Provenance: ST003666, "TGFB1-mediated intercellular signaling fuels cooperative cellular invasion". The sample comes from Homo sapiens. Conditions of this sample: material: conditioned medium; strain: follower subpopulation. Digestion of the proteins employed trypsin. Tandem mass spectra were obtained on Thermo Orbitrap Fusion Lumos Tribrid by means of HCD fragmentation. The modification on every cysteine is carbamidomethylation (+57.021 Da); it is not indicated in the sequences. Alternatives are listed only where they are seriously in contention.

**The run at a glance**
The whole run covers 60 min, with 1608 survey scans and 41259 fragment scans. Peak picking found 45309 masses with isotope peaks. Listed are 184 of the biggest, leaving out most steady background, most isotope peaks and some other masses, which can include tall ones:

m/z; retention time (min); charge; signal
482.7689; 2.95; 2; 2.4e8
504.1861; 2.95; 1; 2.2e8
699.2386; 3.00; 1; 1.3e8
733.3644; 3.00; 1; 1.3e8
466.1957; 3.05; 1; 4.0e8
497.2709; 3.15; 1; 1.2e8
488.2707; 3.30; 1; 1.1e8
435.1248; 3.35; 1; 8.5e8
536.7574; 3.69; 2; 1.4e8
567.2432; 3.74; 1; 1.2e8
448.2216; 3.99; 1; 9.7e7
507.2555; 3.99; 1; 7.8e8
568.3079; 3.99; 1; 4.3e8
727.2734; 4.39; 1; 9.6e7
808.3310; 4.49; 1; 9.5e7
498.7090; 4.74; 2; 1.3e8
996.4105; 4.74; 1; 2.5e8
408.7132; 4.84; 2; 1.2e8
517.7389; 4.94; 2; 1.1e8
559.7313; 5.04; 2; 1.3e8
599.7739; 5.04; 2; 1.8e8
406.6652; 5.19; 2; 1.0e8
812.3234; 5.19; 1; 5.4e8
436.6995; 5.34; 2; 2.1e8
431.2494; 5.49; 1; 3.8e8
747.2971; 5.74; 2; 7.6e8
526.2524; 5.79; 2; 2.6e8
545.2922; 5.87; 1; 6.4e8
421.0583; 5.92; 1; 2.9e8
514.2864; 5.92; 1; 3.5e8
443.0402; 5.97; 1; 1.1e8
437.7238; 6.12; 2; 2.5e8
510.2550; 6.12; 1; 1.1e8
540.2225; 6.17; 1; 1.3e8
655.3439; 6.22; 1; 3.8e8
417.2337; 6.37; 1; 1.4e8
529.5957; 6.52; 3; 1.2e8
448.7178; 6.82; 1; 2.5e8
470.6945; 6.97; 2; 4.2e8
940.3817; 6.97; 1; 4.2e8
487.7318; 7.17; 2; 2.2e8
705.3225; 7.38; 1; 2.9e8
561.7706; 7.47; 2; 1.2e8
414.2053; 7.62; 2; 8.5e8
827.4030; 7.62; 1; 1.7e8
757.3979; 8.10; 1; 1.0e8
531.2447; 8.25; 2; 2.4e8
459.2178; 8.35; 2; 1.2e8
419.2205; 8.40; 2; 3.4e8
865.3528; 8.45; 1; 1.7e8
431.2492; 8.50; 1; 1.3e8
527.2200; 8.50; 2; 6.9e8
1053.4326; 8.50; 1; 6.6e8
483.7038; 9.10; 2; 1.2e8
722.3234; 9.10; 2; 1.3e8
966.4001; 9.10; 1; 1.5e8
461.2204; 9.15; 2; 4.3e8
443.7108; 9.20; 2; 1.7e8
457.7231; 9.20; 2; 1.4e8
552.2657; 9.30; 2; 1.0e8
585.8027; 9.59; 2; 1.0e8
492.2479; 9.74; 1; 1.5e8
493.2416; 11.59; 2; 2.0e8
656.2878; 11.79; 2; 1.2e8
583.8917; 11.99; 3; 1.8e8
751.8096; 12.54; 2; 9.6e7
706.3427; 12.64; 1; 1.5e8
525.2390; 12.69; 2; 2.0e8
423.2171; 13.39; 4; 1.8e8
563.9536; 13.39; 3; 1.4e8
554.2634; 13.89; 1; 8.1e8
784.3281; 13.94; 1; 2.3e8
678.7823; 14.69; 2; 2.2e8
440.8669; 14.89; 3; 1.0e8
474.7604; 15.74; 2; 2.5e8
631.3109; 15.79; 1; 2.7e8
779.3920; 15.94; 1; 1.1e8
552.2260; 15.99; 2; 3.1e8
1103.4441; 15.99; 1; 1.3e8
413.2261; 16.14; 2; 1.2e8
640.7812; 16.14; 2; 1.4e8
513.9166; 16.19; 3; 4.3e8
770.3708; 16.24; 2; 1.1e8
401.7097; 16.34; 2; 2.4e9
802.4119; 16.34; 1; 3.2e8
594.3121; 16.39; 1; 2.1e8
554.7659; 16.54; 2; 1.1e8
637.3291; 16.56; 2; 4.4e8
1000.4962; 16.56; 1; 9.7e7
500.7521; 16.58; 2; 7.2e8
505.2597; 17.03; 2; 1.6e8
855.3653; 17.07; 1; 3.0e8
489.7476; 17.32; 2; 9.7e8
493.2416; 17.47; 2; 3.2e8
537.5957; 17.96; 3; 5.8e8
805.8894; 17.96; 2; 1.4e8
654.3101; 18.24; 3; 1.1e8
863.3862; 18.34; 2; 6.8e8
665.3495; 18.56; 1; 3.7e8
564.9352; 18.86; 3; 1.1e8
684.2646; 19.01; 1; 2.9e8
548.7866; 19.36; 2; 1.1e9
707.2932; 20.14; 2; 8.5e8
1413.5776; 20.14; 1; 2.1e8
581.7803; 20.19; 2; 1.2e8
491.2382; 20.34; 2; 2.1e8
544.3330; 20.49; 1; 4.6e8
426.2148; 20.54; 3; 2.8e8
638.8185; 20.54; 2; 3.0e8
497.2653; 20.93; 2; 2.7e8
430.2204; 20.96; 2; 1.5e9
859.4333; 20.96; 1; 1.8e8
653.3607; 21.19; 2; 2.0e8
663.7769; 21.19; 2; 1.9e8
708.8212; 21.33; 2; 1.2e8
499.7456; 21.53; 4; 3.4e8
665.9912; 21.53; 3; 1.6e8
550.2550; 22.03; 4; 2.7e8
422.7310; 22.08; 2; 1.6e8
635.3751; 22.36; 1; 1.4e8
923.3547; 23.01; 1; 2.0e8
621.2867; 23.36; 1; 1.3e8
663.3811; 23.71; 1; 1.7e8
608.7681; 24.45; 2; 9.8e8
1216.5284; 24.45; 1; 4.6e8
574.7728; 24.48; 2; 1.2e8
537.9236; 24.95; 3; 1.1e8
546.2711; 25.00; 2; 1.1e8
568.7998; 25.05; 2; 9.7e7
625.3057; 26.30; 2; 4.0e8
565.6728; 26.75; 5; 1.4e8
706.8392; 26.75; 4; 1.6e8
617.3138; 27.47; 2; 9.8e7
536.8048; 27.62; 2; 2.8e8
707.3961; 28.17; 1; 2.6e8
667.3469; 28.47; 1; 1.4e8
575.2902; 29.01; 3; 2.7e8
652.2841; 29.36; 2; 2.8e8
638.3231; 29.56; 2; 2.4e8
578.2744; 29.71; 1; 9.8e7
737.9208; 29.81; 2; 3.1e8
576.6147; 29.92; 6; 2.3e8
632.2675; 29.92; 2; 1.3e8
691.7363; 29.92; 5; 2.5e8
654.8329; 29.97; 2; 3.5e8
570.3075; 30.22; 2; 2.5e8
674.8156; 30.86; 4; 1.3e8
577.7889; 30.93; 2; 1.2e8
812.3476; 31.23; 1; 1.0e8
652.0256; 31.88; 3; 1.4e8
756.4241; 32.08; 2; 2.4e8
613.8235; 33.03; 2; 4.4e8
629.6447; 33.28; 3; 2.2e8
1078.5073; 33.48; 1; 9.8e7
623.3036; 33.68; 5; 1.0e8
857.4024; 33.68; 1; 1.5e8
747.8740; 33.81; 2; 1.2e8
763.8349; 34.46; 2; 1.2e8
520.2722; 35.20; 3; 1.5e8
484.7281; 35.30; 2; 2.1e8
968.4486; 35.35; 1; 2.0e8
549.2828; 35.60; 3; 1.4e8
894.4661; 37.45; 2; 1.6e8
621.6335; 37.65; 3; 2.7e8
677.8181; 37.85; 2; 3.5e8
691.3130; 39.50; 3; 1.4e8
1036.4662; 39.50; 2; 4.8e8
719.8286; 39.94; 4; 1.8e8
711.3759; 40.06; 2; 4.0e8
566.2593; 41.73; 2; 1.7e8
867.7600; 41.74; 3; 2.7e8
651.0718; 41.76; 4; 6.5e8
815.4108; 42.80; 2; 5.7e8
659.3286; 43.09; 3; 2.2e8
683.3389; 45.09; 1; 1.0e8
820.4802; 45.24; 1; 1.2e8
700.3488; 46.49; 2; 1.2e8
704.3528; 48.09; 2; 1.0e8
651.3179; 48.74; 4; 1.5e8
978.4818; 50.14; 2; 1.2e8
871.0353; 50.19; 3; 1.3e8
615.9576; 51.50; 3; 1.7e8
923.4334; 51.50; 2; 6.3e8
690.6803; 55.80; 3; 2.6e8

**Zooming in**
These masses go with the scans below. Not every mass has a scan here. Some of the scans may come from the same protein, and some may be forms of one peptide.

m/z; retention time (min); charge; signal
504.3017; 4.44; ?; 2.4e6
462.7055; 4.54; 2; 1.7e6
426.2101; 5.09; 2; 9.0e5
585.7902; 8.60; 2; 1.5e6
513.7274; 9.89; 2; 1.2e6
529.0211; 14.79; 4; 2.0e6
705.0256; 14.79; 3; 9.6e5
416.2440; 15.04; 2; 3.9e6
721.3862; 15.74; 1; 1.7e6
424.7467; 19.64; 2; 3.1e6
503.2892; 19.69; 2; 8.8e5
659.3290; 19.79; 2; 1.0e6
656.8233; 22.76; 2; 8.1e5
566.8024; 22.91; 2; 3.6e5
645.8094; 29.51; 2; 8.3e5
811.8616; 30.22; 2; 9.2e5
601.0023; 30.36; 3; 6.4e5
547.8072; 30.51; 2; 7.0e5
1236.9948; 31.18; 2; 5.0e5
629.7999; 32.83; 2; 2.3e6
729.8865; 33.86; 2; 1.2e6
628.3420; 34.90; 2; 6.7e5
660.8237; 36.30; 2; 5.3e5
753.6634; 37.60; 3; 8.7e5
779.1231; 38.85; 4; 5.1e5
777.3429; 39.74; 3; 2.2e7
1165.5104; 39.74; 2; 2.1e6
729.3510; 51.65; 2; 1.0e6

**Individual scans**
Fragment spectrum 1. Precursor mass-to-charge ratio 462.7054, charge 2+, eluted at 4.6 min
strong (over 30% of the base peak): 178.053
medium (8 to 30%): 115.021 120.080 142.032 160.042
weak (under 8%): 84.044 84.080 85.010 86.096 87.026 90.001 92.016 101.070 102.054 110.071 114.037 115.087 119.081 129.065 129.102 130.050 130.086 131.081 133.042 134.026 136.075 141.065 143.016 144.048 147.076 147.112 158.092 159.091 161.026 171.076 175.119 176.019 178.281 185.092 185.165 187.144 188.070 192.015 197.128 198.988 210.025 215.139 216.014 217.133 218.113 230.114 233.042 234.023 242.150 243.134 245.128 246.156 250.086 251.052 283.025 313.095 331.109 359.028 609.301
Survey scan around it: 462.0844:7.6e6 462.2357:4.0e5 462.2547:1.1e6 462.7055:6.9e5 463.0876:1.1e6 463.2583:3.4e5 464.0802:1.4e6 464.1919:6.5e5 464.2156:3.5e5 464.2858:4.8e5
Fragment annotation:
84.044: imm. E-18
102.054: a1
120.080: imm. F
158.092: y1-17
175.119: y1
246.156: y2
609.301: y5
Putative peptide: EGEFSEAR, probability 0.40 or none of these, probability 0.60

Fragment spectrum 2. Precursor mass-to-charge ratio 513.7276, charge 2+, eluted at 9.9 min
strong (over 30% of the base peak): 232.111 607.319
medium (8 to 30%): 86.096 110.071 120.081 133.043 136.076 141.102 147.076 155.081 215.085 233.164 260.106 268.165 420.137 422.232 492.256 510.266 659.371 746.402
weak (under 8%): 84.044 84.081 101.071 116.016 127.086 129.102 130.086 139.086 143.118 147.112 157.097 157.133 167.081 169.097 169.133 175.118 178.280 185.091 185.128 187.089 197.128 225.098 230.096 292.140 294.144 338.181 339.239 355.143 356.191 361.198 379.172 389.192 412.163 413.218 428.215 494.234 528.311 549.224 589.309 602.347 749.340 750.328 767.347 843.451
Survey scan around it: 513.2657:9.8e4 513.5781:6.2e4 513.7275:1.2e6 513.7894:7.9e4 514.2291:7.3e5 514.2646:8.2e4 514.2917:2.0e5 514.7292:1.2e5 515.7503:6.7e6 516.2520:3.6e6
Fragment annotation:
86.096: imm. L/I
110.071: imm. H
127.086: internal PG-28
133.043: a1
155.081: internal PG
225.098: internal HS
232.111: a2
260.106: b2
292.140: internal PGH
338.181: y3-18
355.143: internal CPP
356.191: y3
379.172: internal PGHS
389.192: internal PPGH
412.163: internal CPPG
413.218: y4
420.137: b3
492.256: y5-18
510.266: y5
589.309: y6-18
607.319: y6
749.340: y7-18
767.347: y7
Putative peptide: CVCPPGHSL, probability 0.99

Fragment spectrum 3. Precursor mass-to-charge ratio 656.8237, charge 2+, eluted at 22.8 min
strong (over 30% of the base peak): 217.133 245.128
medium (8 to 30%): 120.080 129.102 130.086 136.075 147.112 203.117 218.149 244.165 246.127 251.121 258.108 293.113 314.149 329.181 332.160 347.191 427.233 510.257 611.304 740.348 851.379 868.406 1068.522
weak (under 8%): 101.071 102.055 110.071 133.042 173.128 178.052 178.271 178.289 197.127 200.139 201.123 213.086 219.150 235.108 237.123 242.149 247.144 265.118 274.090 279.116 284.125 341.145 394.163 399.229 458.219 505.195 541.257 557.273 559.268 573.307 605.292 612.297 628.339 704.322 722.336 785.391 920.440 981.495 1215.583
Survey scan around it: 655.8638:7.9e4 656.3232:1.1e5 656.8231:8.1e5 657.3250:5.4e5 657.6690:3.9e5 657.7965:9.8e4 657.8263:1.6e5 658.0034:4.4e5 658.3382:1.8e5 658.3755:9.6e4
Fragment annotation:
101.071: imm. Q
102.055: imm. E
120.080: imm. F
129.102: y1-18
130.086: y1-17
136.075: imm. Y
147.112: y1
200.139: y2-18
201.123: y2-17
217.133: a2
218.149: y2
235.108: internal FS
237.123: internal TY-28
242.149: internal LQ
245.128: b2
258.108: internal QE
265.118: internal TY
293.113: internal YE
314.149: b3-18
329.181: y3-18
332.160: b3
347.191: y3
394.163: internal ETY
427.233: b4-18
510.257: y4
573.307: b5
611.304: y5
722.336: y6-18
740.348: y6
785.391: b7-18
851.379: y7-17
868.406: y7
981.495: y8
1068.522: y9
1215.583: y10
Putative peptide: PFSLQETYEAK, probability 0.99

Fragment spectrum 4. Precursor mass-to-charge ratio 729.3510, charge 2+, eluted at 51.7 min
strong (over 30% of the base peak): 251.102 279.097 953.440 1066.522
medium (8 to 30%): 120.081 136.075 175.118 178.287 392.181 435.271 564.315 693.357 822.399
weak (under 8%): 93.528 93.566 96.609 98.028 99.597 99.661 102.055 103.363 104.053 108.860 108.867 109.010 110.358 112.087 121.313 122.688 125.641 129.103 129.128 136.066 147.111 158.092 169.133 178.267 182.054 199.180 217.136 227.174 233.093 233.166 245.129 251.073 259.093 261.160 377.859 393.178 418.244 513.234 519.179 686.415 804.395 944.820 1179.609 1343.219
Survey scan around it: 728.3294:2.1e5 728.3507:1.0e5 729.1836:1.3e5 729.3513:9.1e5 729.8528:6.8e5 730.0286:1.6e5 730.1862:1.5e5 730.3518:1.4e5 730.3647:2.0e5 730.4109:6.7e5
Fragment annotation:
102.055: imm. E
104.053: imm. M
112.087: imm. R-17
120.081: imm. F
136.075: imm. Y
158.092: y1-17
175.118: y1
199.180: internal LL-28
217.136: internal LM-28
227.174: internal LL
233.166: internal FI-28
245.129: internal LM
251.102: a2
259.093: internal EE
261.160: internal FI
279.097: b2
392.181: b3
418.244: y3-17
435.271: y3
519.179: internal MEEE
564.315: y4
693.357: y5
804.395: y6-18
822.399: y6
953.440: y7
1066.522: y8
1179.609: y9
Putative peptide: DYLLMEEEFIR, probability 0.99

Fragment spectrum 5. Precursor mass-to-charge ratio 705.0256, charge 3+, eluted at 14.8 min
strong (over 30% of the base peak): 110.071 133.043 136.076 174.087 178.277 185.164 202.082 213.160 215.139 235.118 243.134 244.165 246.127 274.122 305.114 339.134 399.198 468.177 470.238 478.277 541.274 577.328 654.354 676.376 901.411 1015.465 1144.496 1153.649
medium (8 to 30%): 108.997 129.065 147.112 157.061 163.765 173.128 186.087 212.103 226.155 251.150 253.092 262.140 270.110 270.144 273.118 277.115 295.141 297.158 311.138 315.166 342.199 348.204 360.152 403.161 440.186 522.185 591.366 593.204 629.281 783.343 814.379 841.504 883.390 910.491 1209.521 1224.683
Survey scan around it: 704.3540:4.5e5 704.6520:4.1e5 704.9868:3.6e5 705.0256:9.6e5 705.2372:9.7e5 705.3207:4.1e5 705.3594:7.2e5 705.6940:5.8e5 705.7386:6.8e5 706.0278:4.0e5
Fragment annotation:
110.071: imm. H
147.112: y1
215.139: a2
226.155: y2-18
243.134: b2
244.165: y2
273.118: internal SNA
348.204: internal LPH
360.152: internal SSNA
478.277: y4
577.328: y10^2
591.366: y5
676.376: internal PSQHLL
841.504: y7
1153.649: y10
1224.683: y11
Putative peptide: IESSNAESAAPSQHLLPHPK, probability 0.90

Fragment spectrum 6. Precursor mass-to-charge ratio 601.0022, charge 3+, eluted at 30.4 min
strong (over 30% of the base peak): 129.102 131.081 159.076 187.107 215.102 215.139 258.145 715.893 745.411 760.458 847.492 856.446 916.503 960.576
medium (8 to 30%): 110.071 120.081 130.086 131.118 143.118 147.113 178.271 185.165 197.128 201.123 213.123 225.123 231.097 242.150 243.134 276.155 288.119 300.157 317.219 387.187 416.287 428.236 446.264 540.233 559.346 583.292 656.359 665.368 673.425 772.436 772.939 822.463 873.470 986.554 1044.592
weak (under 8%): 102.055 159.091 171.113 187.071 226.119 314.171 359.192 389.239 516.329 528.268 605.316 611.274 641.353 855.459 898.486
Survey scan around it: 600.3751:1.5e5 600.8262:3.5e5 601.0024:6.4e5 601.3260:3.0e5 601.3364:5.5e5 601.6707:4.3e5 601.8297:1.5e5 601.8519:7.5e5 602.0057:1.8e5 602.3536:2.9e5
Fragment annotation:
102.055: imm. E
129.102: y1-18
130.086: y1-17
131.081: a2
147.113: y1
159.076: b2
258.145: b3
276.155: y2
288.119: internal TEG
387.187: internal TEGV
389.239: y3
528.268: internal PTLSE
605.316: y5
641.353: internal PTLSEL
656.359: y12-18^2
665.368: y12^2
715.893: y13^2
772.436: y14^2
772.939: y14^2+i
898.486: y8-18
916.503: y8
1044.592: y9
Putative peptide: SAVITEGVKPTLSELEK, probability 0.99

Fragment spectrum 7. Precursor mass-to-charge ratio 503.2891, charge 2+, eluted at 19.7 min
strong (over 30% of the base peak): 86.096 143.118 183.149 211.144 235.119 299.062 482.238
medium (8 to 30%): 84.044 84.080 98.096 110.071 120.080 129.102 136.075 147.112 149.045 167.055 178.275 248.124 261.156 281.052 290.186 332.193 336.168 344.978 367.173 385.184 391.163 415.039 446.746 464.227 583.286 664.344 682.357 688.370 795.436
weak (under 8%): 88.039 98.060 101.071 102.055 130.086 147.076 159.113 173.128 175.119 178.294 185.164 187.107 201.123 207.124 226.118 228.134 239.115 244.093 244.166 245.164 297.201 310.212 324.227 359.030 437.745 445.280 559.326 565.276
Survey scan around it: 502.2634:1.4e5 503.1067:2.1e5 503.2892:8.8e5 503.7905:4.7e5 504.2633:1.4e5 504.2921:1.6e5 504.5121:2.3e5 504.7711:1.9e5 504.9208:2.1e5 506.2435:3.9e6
Fragment annotation:
84.044: imm. Q-17
86.096: imm. L/I
101.071: imm. Q
110.071: imm. H
147.076: y1
173.128: internal VT-28
183.149: a2
201.123: internal VT
207.124: internal PH-28
211.144: b2
235.119: internal PH
239.115: internal HT
248.124: y2
310.212: internal PLV
324.227: b3
336.168: internal TPH
367.173: y3-18
385.184: y3
437.745: y8-18^2
446.746: y8^2
464.227: y4-18
482.238: y4
565.276: y5-18
583.286: y5
664.344: y6-18
682.357: y6
795.436: y7
Putative peptide: LPLVTPHTQ, probability 0.99

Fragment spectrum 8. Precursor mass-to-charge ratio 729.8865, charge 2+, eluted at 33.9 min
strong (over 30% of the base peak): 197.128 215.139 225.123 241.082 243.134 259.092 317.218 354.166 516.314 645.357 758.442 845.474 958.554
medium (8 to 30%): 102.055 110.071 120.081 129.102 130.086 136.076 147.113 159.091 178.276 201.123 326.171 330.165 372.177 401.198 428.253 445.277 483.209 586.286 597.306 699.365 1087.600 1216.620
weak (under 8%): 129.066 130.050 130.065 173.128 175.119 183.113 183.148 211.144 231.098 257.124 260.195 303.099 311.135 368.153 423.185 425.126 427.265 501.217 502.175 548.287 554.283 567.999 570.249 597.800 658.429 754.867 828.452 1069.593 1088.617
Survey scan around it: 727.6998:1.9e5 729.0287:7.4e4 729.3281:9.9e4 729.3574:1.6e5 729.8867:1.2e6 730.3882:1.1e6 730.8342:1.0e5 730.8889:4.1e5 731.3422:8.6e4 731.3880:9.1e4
Fragment annotation:
102.055: a1
129.102: y1-18
130.086: y1-17
147.113: y1
173.128: internal LS-28
183.113: internal LS-18
201.123: internal LS
215.139: a2
225.123: b2-18
231.098: internal EE-28
241.082: internal EE-18
243.134: b2
257.124: internal AQG
259.092: internal EE
260.195: y2
317.218: y3
330.165: internal ELS
354.166: b3-18
372.177: b3
427.265: y4-18
428.253: y4-17
445.277: y4
483.209: b4-18
501.217: b4
516.314: y5
645.357: y6
758.442: y7
828.452: y8-17
845.474: y8
958.554: y9
1069.593: y10-18
1087.600: y10
Putative peptide: ELEELSLEAQGIK, probability 0.99

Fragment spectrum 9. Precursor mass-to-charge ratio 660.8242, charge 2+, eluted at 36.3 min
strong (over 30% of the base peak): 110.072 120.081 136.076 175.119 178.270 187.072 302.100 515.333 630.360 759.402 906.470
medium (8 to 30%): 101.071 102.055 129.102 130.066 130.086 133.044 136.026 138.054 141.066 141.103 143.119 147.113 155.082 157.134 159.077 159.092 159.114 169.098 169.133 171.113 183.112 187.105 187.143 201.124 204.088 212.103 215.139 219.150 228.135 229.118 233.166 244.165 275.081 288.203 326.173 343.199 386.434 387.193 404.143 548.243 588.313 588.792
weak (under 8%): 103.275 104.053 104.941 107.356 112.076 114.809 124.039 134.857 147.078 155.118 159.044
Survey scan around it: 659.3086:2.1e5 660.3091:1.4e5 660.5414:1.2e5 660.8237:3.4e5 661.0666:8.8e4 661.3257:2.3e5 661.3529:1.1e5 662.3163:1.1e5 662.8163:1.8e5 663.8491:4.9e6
Fragment annotation:
102.055: imm. E
120.081: imm. F
143.119: internal GI-28
159.077: a2
171.113: internal GI
175.119: y1
187.072: b2
201.124: internal DL-28
228.135: internal GGI
229.118: internal DL
288.203: y2
302.100: b3
515.333: y5
630.360: y6
759.402: y7
906.470: y8
Putative peptide: GEDLFEDGGIIR, probability 0.99

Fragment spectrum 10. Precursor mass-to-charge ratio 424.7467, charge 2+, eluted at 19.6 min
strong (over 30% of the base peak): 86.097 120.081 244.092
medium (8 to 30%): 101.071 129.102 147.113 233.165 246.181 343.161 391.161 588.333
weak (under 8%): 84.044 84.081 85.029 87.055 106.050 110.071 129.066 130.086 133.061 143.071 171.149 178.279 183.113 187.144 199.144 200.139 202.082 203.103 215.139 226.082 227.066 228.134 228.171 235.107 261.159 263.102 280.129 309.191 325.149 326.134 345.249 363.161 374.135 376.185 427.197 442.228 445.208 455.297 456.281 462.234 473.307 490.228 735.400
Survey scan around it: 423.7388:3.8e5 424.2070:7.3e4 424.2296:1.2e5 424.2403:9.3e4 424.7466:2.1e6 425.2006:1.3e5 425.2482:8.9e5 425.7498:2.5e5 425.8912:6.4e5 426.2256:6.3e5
Fragment annotation:
84.044: imm. Q-17
84.081: imm. K-17
86.097: imm. L/I
101.071: imm. Q
120.081: imm. F
129.102: y1-18
130.086: y1-17
147.113: y1
171.149: internal VV-28
199.144: internal VV
200.139: internal QV-28
228.134: internal QV
228.171: y2-18
233.165: a2
235.107: internal FD-28
244.092: internal DQ
246.181: y2
261.159: b2
263.102: internal FD
343.161: internal DQV
345.249: y3
376.185: b3
391.161: internal FDQ
442.228: internal DQVV
455.297: y4-18
456.281: y4-17
473.307: y4
490.228: internal FDQV
588.333: y5
735.400: y6
Putative peptide: LFDQVVK, probability 0.99

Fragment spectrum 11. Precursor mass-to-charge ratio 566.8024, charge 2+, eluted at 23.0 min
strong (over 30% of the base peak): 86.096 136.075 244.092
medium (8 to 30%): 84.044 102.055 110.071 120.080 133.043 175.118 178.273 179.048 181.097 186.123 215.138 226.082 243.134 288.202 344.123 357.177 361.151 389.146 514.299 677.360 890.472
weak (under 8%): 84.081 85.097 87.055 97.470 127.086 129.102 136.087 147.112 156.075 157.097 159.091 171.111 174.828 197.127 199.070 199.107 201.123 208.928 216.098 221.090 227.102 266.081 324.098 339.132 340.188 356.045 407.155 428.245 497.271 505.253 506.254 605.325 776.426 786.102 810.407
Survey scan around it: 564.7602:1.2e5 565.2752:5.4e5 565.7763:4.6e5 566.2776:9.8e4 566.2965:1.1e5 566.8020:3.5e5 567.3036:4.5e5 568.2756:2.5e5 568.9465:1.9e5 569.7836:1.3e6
Fragment annotation:
84.044: imm. E-18
86.096: imm. L/I
87.055: imm. N
102.055: imm. E
136.075: imm. Y
175.118: y1
199.107: internal PE-28
215.138: a2
216.098: internal EN-28
226.082: internal EN-18
227.102: internal PE
243.134: b2
244.092: internal EN
288.202: y2
340.188: internal PEL
357.177: b3
497.271: y4-17
514.299: y4
677.360: y5
776.426: y6
890.472: y7
Putative peptide: LENVYPELR, probability 0.99

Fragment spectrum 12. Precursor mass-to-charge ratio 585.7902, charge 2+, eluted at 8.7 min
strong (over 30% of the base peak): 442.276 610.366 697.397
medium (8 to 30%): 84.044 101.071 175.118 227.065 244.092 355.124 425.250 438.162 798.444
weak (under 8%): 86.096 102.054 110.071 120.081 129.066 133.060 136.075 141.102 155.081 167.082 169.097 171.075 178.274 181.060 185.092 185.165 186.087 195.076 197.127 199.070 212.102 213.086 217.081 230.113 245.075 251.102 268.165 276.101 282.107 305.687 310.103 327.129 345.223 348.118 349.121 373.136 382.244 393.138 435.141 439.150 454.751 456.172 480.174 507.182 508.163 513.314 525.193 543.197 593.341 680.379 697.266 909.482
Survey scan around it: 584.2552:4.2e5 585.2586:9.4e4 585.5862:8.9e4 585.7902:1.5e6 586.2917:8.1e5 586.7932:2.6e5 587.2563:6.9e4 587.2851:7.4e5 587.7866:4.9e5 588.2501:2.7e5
Fragment annotation:
84.044: imm. E-18
86.096: imm. L/I
101.071: imm. Q
102.054: a1
141.102: internal PA-28
155.081: internal PG
167.082: internal SP-18
169.097: internal PA
175.118: y1
185.092: internal SP
212.102: internal QT-18
217.081: a2
227.065: b2-18
230.113: internal QT
244.092: internal DQ
245.075: b2
268.165: internal PGL
305.687: y6^2
345.223: y3
355.124: b3-18
373.136: b3
425.250: y4-17
442.276: y4
454.751: y9-18^2
456.172: b4-18
513.314: y5
593.341: y6-17
610.366: y6
697.397: y7
798.444: y8
909.482: y9-17
Putative peptide: EDQTSPAPGLR, probability 0.99

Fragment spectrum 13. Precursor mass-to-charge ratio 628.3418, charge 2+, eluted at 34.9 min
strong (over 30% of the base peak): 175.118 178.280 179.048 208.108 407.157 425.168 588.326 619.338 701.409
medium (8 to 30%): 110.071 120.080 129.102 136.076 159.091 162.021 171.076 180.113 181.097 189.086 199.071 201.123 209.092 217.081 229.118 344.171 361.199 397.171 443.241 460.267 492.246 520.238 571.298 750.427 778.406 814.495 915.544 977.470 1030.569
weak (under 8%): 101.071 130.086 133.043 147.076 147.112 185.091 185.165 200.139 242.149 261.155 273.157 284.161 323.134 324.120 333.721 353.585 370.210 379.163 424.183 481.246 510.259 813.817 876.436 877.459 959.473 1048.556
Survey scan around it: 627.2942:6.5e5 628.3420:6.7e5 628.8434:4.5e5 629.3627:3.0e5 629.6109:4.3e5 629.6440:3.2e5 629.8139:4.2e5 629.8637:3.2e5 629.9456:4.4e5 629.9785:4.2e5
Fragment annotation:
101.071: a1
159.091: imm. W
175.118: y1
189.086: internal DT-28
199.071: internal DT-18
208.108: b2-18
209.092: b2-17
217.081: internal DT
242.149: internal IQ
323.134: b3-18
324.120: b3-17
344.171: y2-17
361.199: y2
424.183: b4-18
425.168: b4-17
443.241: y3-17
460.267: y3
571.298: y4-17
588.326: y4
619.338: precursor-18^2
701.409: y5
778.406: b7-18
814.495: y6
915.544: y7
1030.569: y8
Putative peptide: QPDTIIQVWR, probability 0.99

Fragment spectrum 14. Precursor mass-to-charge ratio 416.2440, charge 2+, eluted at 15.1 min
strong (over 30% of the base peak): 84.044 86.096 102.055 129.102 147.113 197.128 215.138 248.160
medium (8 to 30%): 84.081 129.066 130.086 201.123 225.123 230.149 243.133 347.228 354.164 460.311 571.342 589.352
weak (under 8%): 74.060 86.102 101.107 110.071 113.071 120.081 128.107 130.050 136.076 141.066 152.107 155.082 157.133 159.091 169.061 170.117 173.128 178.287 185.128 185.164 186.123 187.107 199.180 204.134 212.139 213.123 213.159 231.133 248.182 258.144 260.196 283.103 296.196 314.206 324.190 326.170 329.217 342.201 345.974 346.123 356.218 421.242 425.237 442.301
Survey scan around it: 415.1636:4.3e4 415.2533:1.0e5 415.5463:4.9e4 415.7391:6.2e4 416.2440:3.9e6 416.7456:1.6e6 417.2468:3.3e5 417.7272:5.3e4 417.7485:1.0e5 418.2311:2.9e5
Fragment annotation:
74.060: imm. T
84.044: imm. E-18
84.081: imm. K-17
86.096: imm. L/I
101.107: imm. K
102.055: a1
129.102: y1-18
130.086: y1-17
147.113: y1
173.128: internal VT-28
185.164: internal LV-28
201.123: internal VT
213.159: internal LV
215.138: a2
225.123: b2-18
230.149: y2-18
231.133: y2-17
243.133: b2
248.160: y2
296.196: internal LVT-18
314.206: internal LVT
324.190: internal ELV-18
329.217: y3-18
342.201: internal ELV
347.228: y3
354.164: b3-18
356.218: internal LEL
442.301: y4-18
460.311: y4
571.342: y5-18
589.352: y5
Putative peptide: ELELVTK, probability 0.99

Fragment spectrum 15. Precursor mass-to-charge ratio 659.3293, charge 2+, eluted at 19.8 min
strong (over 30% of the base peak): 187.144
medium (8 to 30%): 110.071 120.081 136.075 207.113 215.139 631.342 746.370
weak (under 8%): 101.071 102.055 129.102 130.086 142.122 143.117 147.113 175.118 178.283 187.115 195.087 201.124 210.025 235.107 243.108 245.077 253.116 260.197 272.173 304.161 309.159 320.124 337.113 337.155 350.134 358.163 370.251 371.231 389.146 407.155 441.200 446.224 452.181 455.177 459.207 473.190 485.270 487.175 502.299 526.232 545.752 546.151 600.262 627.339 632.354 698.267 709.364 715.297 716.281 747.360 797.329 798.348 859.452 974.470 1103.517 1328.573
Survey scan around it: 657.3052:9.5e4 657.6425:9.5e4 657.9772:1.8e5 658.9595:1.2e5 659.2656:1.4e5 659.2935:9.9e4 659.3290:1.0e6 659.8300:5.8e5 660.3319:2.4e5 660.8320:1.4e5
Fragment annotation:
101.071: imm. Q
102.055: imm. E
129.102: y1-18
130.086: y1-17
147.113: y1
187.144: a2
215.139: b2
243.108: internal NQ
245.077: internal ED
260.197: y2
358.163: internal IED
371.231: y3-17
441.200: b4-18
459.207: b4
473.190: internal EDLD
485.270: y4-17
487.175: internal DENQ
502.299: y4
631.342: y5
746.370: y6
798.348: b7-18
859.452: y7
974.470: y8
1103.517: y9
Putative peptide: TIEDLDENQLK, probability 0.99

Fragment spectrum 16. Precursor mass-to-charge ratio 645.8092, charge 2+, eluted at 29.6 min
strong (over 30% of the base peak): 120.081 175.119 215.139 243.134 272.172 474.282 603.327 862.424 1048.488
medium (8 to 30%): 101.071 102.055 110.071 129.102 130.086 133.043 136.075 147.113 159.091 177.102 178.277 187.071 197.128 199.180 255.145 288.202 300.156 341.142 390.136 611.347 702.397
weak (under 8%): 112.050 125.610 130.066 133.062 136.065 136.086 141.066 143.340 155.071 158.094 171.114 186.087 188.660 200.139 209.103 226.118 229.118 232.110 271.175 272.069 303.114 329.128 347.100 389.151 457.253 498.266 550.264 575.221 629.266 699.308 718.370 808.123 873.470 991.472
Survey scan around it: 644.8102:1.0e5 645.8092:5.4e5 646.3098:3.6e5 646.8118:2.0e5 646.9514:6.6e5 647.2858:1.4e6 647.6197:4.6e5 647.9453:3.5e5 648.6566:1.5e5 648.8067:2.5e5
Fragment annotation:
102.055: imm. E
133.043: imm. C(cam)
158.094: y1-17
159.091: imm. W
175.119: y1
215.139: a2
243.134: b2
271.175: y2-17
288.202: y2
300.156: b3
347.100: internal GEC
389.151: internal ECV
457.253: y3-17
474.282: y3
603.327: y4
702.397: y5
862.424: y6
991.472: y7
1048.488: y8
Putative peptide: LEGECVEWLR, probability 0.99

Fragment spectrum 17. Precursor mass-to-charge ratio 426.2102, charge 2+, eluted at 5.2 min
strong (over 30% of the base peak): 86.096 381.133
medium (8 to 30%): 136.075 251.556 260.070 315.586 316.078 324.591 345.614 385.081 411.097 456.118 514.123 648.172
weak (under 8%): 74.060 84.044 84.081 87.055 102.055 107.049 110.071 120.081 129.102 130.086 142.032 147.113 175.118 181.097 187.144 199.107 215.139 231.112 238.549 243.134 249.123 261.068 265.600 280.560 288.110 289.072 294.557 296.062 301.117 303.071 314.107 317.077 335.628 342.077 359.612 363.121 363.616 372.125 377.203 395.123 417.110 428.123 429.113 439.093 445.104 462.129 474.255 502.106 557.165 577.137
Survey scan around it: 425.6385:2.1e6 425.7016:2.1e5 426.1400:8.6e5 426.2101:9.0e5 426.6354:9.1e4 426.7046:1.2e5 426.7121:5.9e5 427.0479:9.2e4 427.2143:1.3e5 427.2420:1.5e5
Fragment annotation:
74.060: imm. T
84.044: imm. E-18
84.081: imm. K-17
102.055: a1
120.081: imm. F
129.102: y1-18
130.086: y1-17
147.113: y1
249.123: a2
377.203: y3
474.255: y4
Putative peptide: EFTPTEK, probability 0.35 or none of these, probability 0.65

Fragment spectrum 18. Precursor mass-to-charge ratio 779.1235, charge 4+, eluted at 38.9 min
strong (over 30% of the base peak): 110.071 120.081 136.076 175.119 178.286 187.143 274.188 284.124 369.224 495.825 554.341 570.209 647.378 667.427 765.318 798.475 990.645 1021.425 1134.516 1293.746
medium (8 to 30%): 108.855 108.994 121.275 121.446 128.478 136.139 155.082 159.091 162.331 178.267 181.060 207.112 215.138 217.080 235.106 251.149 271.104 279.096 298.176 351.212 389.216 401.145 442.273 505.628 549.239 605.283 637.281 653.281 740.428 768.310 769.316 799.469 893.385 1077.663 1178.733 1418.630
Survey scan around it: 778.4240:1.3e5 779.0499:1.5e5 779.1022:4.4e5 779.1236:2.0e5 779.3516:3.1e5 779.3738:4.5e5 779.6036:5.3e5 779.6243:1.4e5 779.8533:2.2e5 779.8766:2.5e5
Fragment annotation:
110.071: imm. H
120.081: imm. F
159.091: imm. W
175.119: y1
207.112: internal SF-28
217.080: internal SE
235.106: internal SF
298.176: internal SPL
351.212: y3-18
369.224: y3
495.825: y9^2
554.341: y5
570.209: b6
647.378: y12^2
667.427: y6
740.428: y13^2
768.310: b8
990.645: y9
1077.663: y10
1178.733: y11
1293.746: y12
Putative peptide: GAGSHCPTSQSESNSFWDTSPLLLGKPPR, probability 0.90
Another precursor seems to contribute: YDGSTIVPGEQGAEYQHFIQQCTDDVR/4 at m/z 779.10, with y2 274.188, b2 279.096, y3 389.216, b6 637.281, y6 765.318, y9 1134.516

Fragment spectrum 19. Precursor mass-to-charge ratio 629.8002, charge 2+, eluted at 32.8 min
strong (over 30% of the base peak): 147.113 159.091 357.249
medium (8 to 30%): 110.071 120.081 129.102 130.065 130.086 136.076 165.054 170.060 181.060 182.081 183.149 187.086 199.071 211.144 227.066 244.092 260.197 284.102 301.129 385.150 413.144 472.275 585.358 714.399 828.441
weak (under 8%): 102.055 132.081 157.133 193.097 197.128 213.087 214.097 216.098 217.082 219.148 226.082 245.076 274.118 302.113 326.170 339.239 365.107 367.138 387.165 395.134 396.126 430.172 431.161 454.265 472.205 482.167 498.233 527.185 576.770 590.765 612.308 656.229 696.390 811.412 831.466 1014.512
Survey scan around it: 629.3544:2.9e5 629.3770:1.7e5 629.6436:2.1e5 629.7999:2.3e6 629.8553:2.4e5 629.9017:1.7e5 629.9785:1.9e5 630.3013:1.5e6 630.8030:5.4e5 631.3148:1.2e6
Fragment annotation:
102.055: a1
129.102: y1-18
130.086: y1-17
147.113: y1
159.091: imm. W
183.149: internal PI-28
211.144: internal PI
213.087: internal DP
216.098: internal NE-28
217.082: a2
226.082: internal NE-18
227.066: b2-18
244.092: internal NE
245.076: b2
260.197: y2
274.118: internal DW-28
301.129: internal WN
302.113: internal DW
326.170: internal IDP
339.239: y3-18
357.249: y3
413.144: b3-18
430.172: internal WNE
454.265: y4-18
472.205: internal NEID
472.275: y4
527.185: b4-18
585.358: y5
656.229: b5-18
696.390: y6-18
714.399: y6
811.412: y7-17
828.441: y7
Putative peptide: EDWNEIDPIK, probability 0.99

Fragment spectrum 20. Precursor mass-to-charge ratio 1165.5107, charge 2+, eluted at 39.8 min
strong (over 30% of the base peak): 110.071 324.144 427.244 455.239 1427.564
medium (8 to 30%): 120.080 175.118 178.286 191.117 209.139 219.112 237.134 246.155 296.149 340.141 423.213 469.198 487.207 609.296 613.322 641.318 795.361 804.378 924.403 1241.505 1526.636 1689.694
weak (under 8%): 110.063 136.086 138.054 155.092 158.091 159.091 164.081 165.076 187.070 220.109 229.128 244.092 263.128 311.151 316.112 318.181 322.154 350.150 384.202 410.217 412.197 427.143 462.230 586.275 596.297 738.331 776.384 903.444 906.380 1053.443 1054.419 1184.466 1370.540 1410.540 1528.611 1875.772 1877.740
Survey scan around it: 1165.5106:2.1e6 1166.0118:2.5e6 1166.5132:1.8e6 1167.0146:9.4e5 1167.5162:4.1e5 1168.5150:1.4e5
Fragment annotation:
110.071: imm. H
120.080: imm. F
158.091: y1-17
159.091: imm. W
175.118: y1
187.070: internal GE
191.117: a2
209.139: internal VH-28
219.112: b2
229.128: y2-17
237.134: internal VH
244.092: internal GEG
246.155: y2
296.149: internal HW-28
316.112: internal EEG
318.181: b3
322.154: internal WY-28
324.144: internal HW
350.150: internal WY
384.202: internal FVH
423.213: internal VHW
427.244: a4
455.239: b4
462.230: y4
487.207: internal HWY
586.275: internal VHWY
609.296: y5
613.322: a5
641.318: b5
738.331: y6
776.384: a6
795.361: y7
804.378: b6
903.444: b7
906.380: y8-18
924.403: y8
1053.443: y9
1241.505: y11
1370.540: y12
1410.540: y13-17
1427.564: y13
1526.636: y14
1689.694: y15
1875.772: y16
Putative peptide: AFVHWYVGEGMEEGEFSEAR, probability 0.99

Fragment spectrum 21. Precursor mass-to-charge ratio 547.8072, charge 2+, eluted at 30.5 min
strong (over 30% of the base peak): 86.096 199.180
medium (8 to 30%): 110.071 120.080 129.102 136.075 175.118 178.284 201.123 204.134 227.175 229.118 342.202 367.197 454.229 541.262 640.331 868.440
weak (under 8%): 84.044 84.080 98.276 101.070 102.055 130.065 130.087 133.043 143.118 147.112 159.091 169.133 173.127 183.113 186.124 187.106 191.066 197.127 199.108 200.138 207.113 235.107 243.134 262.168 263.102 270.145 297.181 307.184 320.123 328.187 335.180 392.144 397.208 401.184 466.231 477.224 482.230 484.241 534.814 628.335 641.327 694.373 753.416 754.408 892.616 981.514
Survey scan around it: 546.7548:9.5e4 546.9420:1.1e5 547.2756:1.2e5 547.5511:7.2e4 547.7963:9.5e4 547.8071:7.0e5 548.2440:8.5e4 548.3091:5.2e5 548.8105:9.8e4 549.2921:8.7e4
Fragment annotation:
84.080: imm. K-17
86.096: imm. L/I
129.102: y1-18
130.087: y1-17
136.075: imm. Y
147.112: y1
186.124: y2-18
187.106: y2-17
199.180: a2
201.123: internal LD-28
204.134: y2
227.175: b2
229.118: internal LD
328.187: internal DIV
342.202: b3
367.197: y3
454.229: y4
541.262: y5
640.331: y6
753.416: y7
868.440: y8
Putative peptide: LLDIVSSYGK, probability 0.99

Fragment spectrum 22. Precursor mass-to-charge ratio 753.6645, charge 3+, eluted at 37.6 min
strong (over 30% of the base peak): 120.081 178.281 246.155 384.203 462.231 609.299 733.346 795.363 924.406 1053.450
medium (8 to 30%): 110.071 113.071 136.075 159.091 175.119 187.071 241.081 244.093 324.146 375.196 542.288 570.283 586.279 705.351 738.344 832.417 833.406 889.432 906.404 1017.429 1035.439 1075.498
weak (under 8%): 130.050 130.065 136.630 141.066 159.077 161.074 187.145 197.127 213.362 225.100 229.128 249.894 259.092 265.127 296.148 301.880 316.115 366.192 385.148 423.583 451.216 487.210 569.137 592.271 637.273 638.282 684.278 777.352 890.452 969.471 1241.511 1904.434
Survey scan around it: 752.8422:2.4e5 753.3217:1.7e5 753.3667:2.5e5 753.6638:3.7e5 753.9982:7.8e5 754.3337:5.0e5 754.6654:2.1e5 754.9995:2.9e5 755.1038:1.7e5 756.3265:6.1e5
Relative to scan 20, the neutral mass is about 71.04 Da lighter. The peaks in common include scan 20's y2, y4, y5, y6, y7, y8, y9 and y11. Moved by the same mass: scan 20's b4 to 384.203 (b3 here), b5 to 570.283 (b4 here), b6 to 733.346 (b5 here), b7 to 832.417 (b6 here).
Fragment annotation:
110.071: imm. H
120.081: imm. F
136.075: imm. Y
159.077: internal GE-28
159.091: imm. W
175.119: y1
187.071: internal GE
229.128: y2-17
241.081: internal EE-18
244.093: internal GEG
246.155: y2
259.092: internal EE
296.148: y5-18^2
316.115: internal EEG
324.146: internal HW
366.192: b3-18
375.196: y3
384.203: b3
462.231: y4
487.210: internal HWY
542.288: a4
570.283: b4
586.279: internal VHWY
592.271: y5-17
609.299: y5
705.351: a5
733.346: b5
738.344: y6
777.352: y7-18
795.363: y7
832.417: b6
889.432: b7
906.404: y8-18
924.406: y8
1035.439: y9-18
1053.450: y9
1075.498: b9
1241.511: y11
Putative peptide: FVHWYVGEGMEEGEFSEAR, probability 0.99

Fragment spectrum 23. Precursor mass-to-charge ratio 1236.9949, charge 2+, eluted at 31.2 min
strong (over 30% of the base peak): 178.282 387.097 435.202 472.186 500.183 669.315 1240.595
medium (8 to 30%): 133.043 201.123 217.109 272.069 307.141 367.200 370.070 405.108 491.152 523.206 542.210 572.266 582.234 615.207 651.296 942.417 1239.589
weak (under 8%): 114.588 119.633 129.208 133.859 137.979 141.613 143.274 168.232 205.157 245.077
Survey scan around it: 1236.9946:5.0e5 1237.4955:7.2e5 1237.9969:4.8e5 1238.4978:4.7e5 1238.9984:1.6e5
Fragment annotation:
133.043: a1
201.123: internal SL
245.077: internal DE
272.069: b2
307.141: y2
370.070: b3-17
387.097: b3
405.108: internal DEC
435.202: y4
472.186: a4
491.152: internal CSQD
500.183: b4
523.206: internal PHGAC
572.266: y5
615.207: b5
669.315: y6
942.417: y8
1239.589: y11
1240.595: y11+i
Putative peptide: CQ[Ammonia-loss]DIDECSQDPSLCLPHGACK, probability 0.75 or none of these, probability 0.25

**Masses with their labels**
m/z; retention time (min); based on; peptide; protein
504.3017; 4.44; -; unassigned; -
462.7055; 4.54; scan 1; EGEFSEAR (only a guess); TUBA1B (or a close relative), if the peptide is right
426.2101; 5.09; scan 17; EFTPTEK (only a guess); B2M, if the peptide is right
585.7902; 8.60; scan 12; EDQTSPAPGLR; PIK3IP1
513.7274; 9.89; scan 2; CVCPPGHSL; LTBP3
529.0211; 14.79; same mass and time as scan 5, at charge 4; IESSNAESAAPSQHLLPHPK; LTBP3
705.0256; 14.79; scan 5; IESSNAESAAPSQHLLPHPK; LTBP3
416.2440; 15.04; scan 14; ELELVTK; HEXA
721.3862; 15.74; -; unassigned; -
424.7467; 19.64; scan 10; LFDQVVK; EZR (or a close relative)
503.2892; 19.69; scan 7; LPLVTPHTQ; PSMC1
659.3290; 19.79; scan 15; TIEDLDENQLK; ARMT1
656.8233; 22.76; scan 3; PFSLQETYEAK; SEPTIN11 (or a close relative)
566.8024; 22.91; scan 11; LENVYPELR; GALNT2
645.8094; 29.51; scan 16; LEGECVEWLR; HLA-B
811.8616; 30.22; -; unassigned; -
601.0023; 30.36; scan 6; SAVITEGVKPTLSELEK; SUPT5H
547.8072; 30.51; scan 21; LLDIVSSYGK; HEXA
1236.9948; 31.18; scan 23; CQ[Ammonia-loss]DIDECSQDPSLCLPHGACK (uncertain); LTBP3, if the peptide is right
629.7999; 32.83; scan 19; EDWNEIDPIK; GALNT2
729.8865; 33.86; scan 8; ELEELSLEAQGIK; EIF5B
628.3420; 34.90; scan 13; QPDTIIQVWR; HEXA
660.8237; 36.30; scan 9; GEDLFEDGGIIR; FKBP5
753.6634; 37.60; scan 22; FVHWYVGEGMEEGEFSEAR; TUBA1B (or a close relative)
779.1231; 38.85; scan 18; GAGSHCPTSQSESNSFWDTSPLLLGKPPR; LTBP3
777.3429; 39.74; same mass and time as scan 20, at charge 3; AFVHWYVGEGMEEGEFSEAR; TUBA1B (or a close relative)
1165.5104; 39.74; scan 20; AFVHWYVGEGMEEGEFSEAR; TUBA1B (or a close relative)
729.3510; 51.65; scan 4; DYLLMEEEFIR; PSMC1

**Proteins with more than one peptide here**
- Scans 2, 5 and 18: 3 peptides of Latent-transforming growth factor beta-binding protein 3 (LTBP3, Q9NS15). These scans cover residues 245-264, 379-387 and 1181-1209 of its 1303 residues. Scan 23 may belong here too.
- Scans 4 and 7: 2 peptides of 26S proteasome regulatory subunit 4 (PSMC1, P62191). These scans cover residues 49-57 and 70-80 of its 440 residues.
- Scans 11 and 19: 2 peptides of Polypeptide N-acetylgalactosaminyltransferase 2 (GALNT2, Q10471). These scans cover residues 43-52 and 430-438 of its 571 residues.
- Scans 13, 14 and 21: 3 peptides of Beta-hexosaminidase subunit alpha (HEXA, P06865). These scans cover residues 359-368, 384-393 and 403-409 of its 529 residues.
- Scans 20 and 22: 2 peptides of Tubulin alpha-1B chain (TUBA1B, P68363). These scans cover residues 403-422 of its 451 residues. Each could also come from a close relative. Scan 1 may belong here too.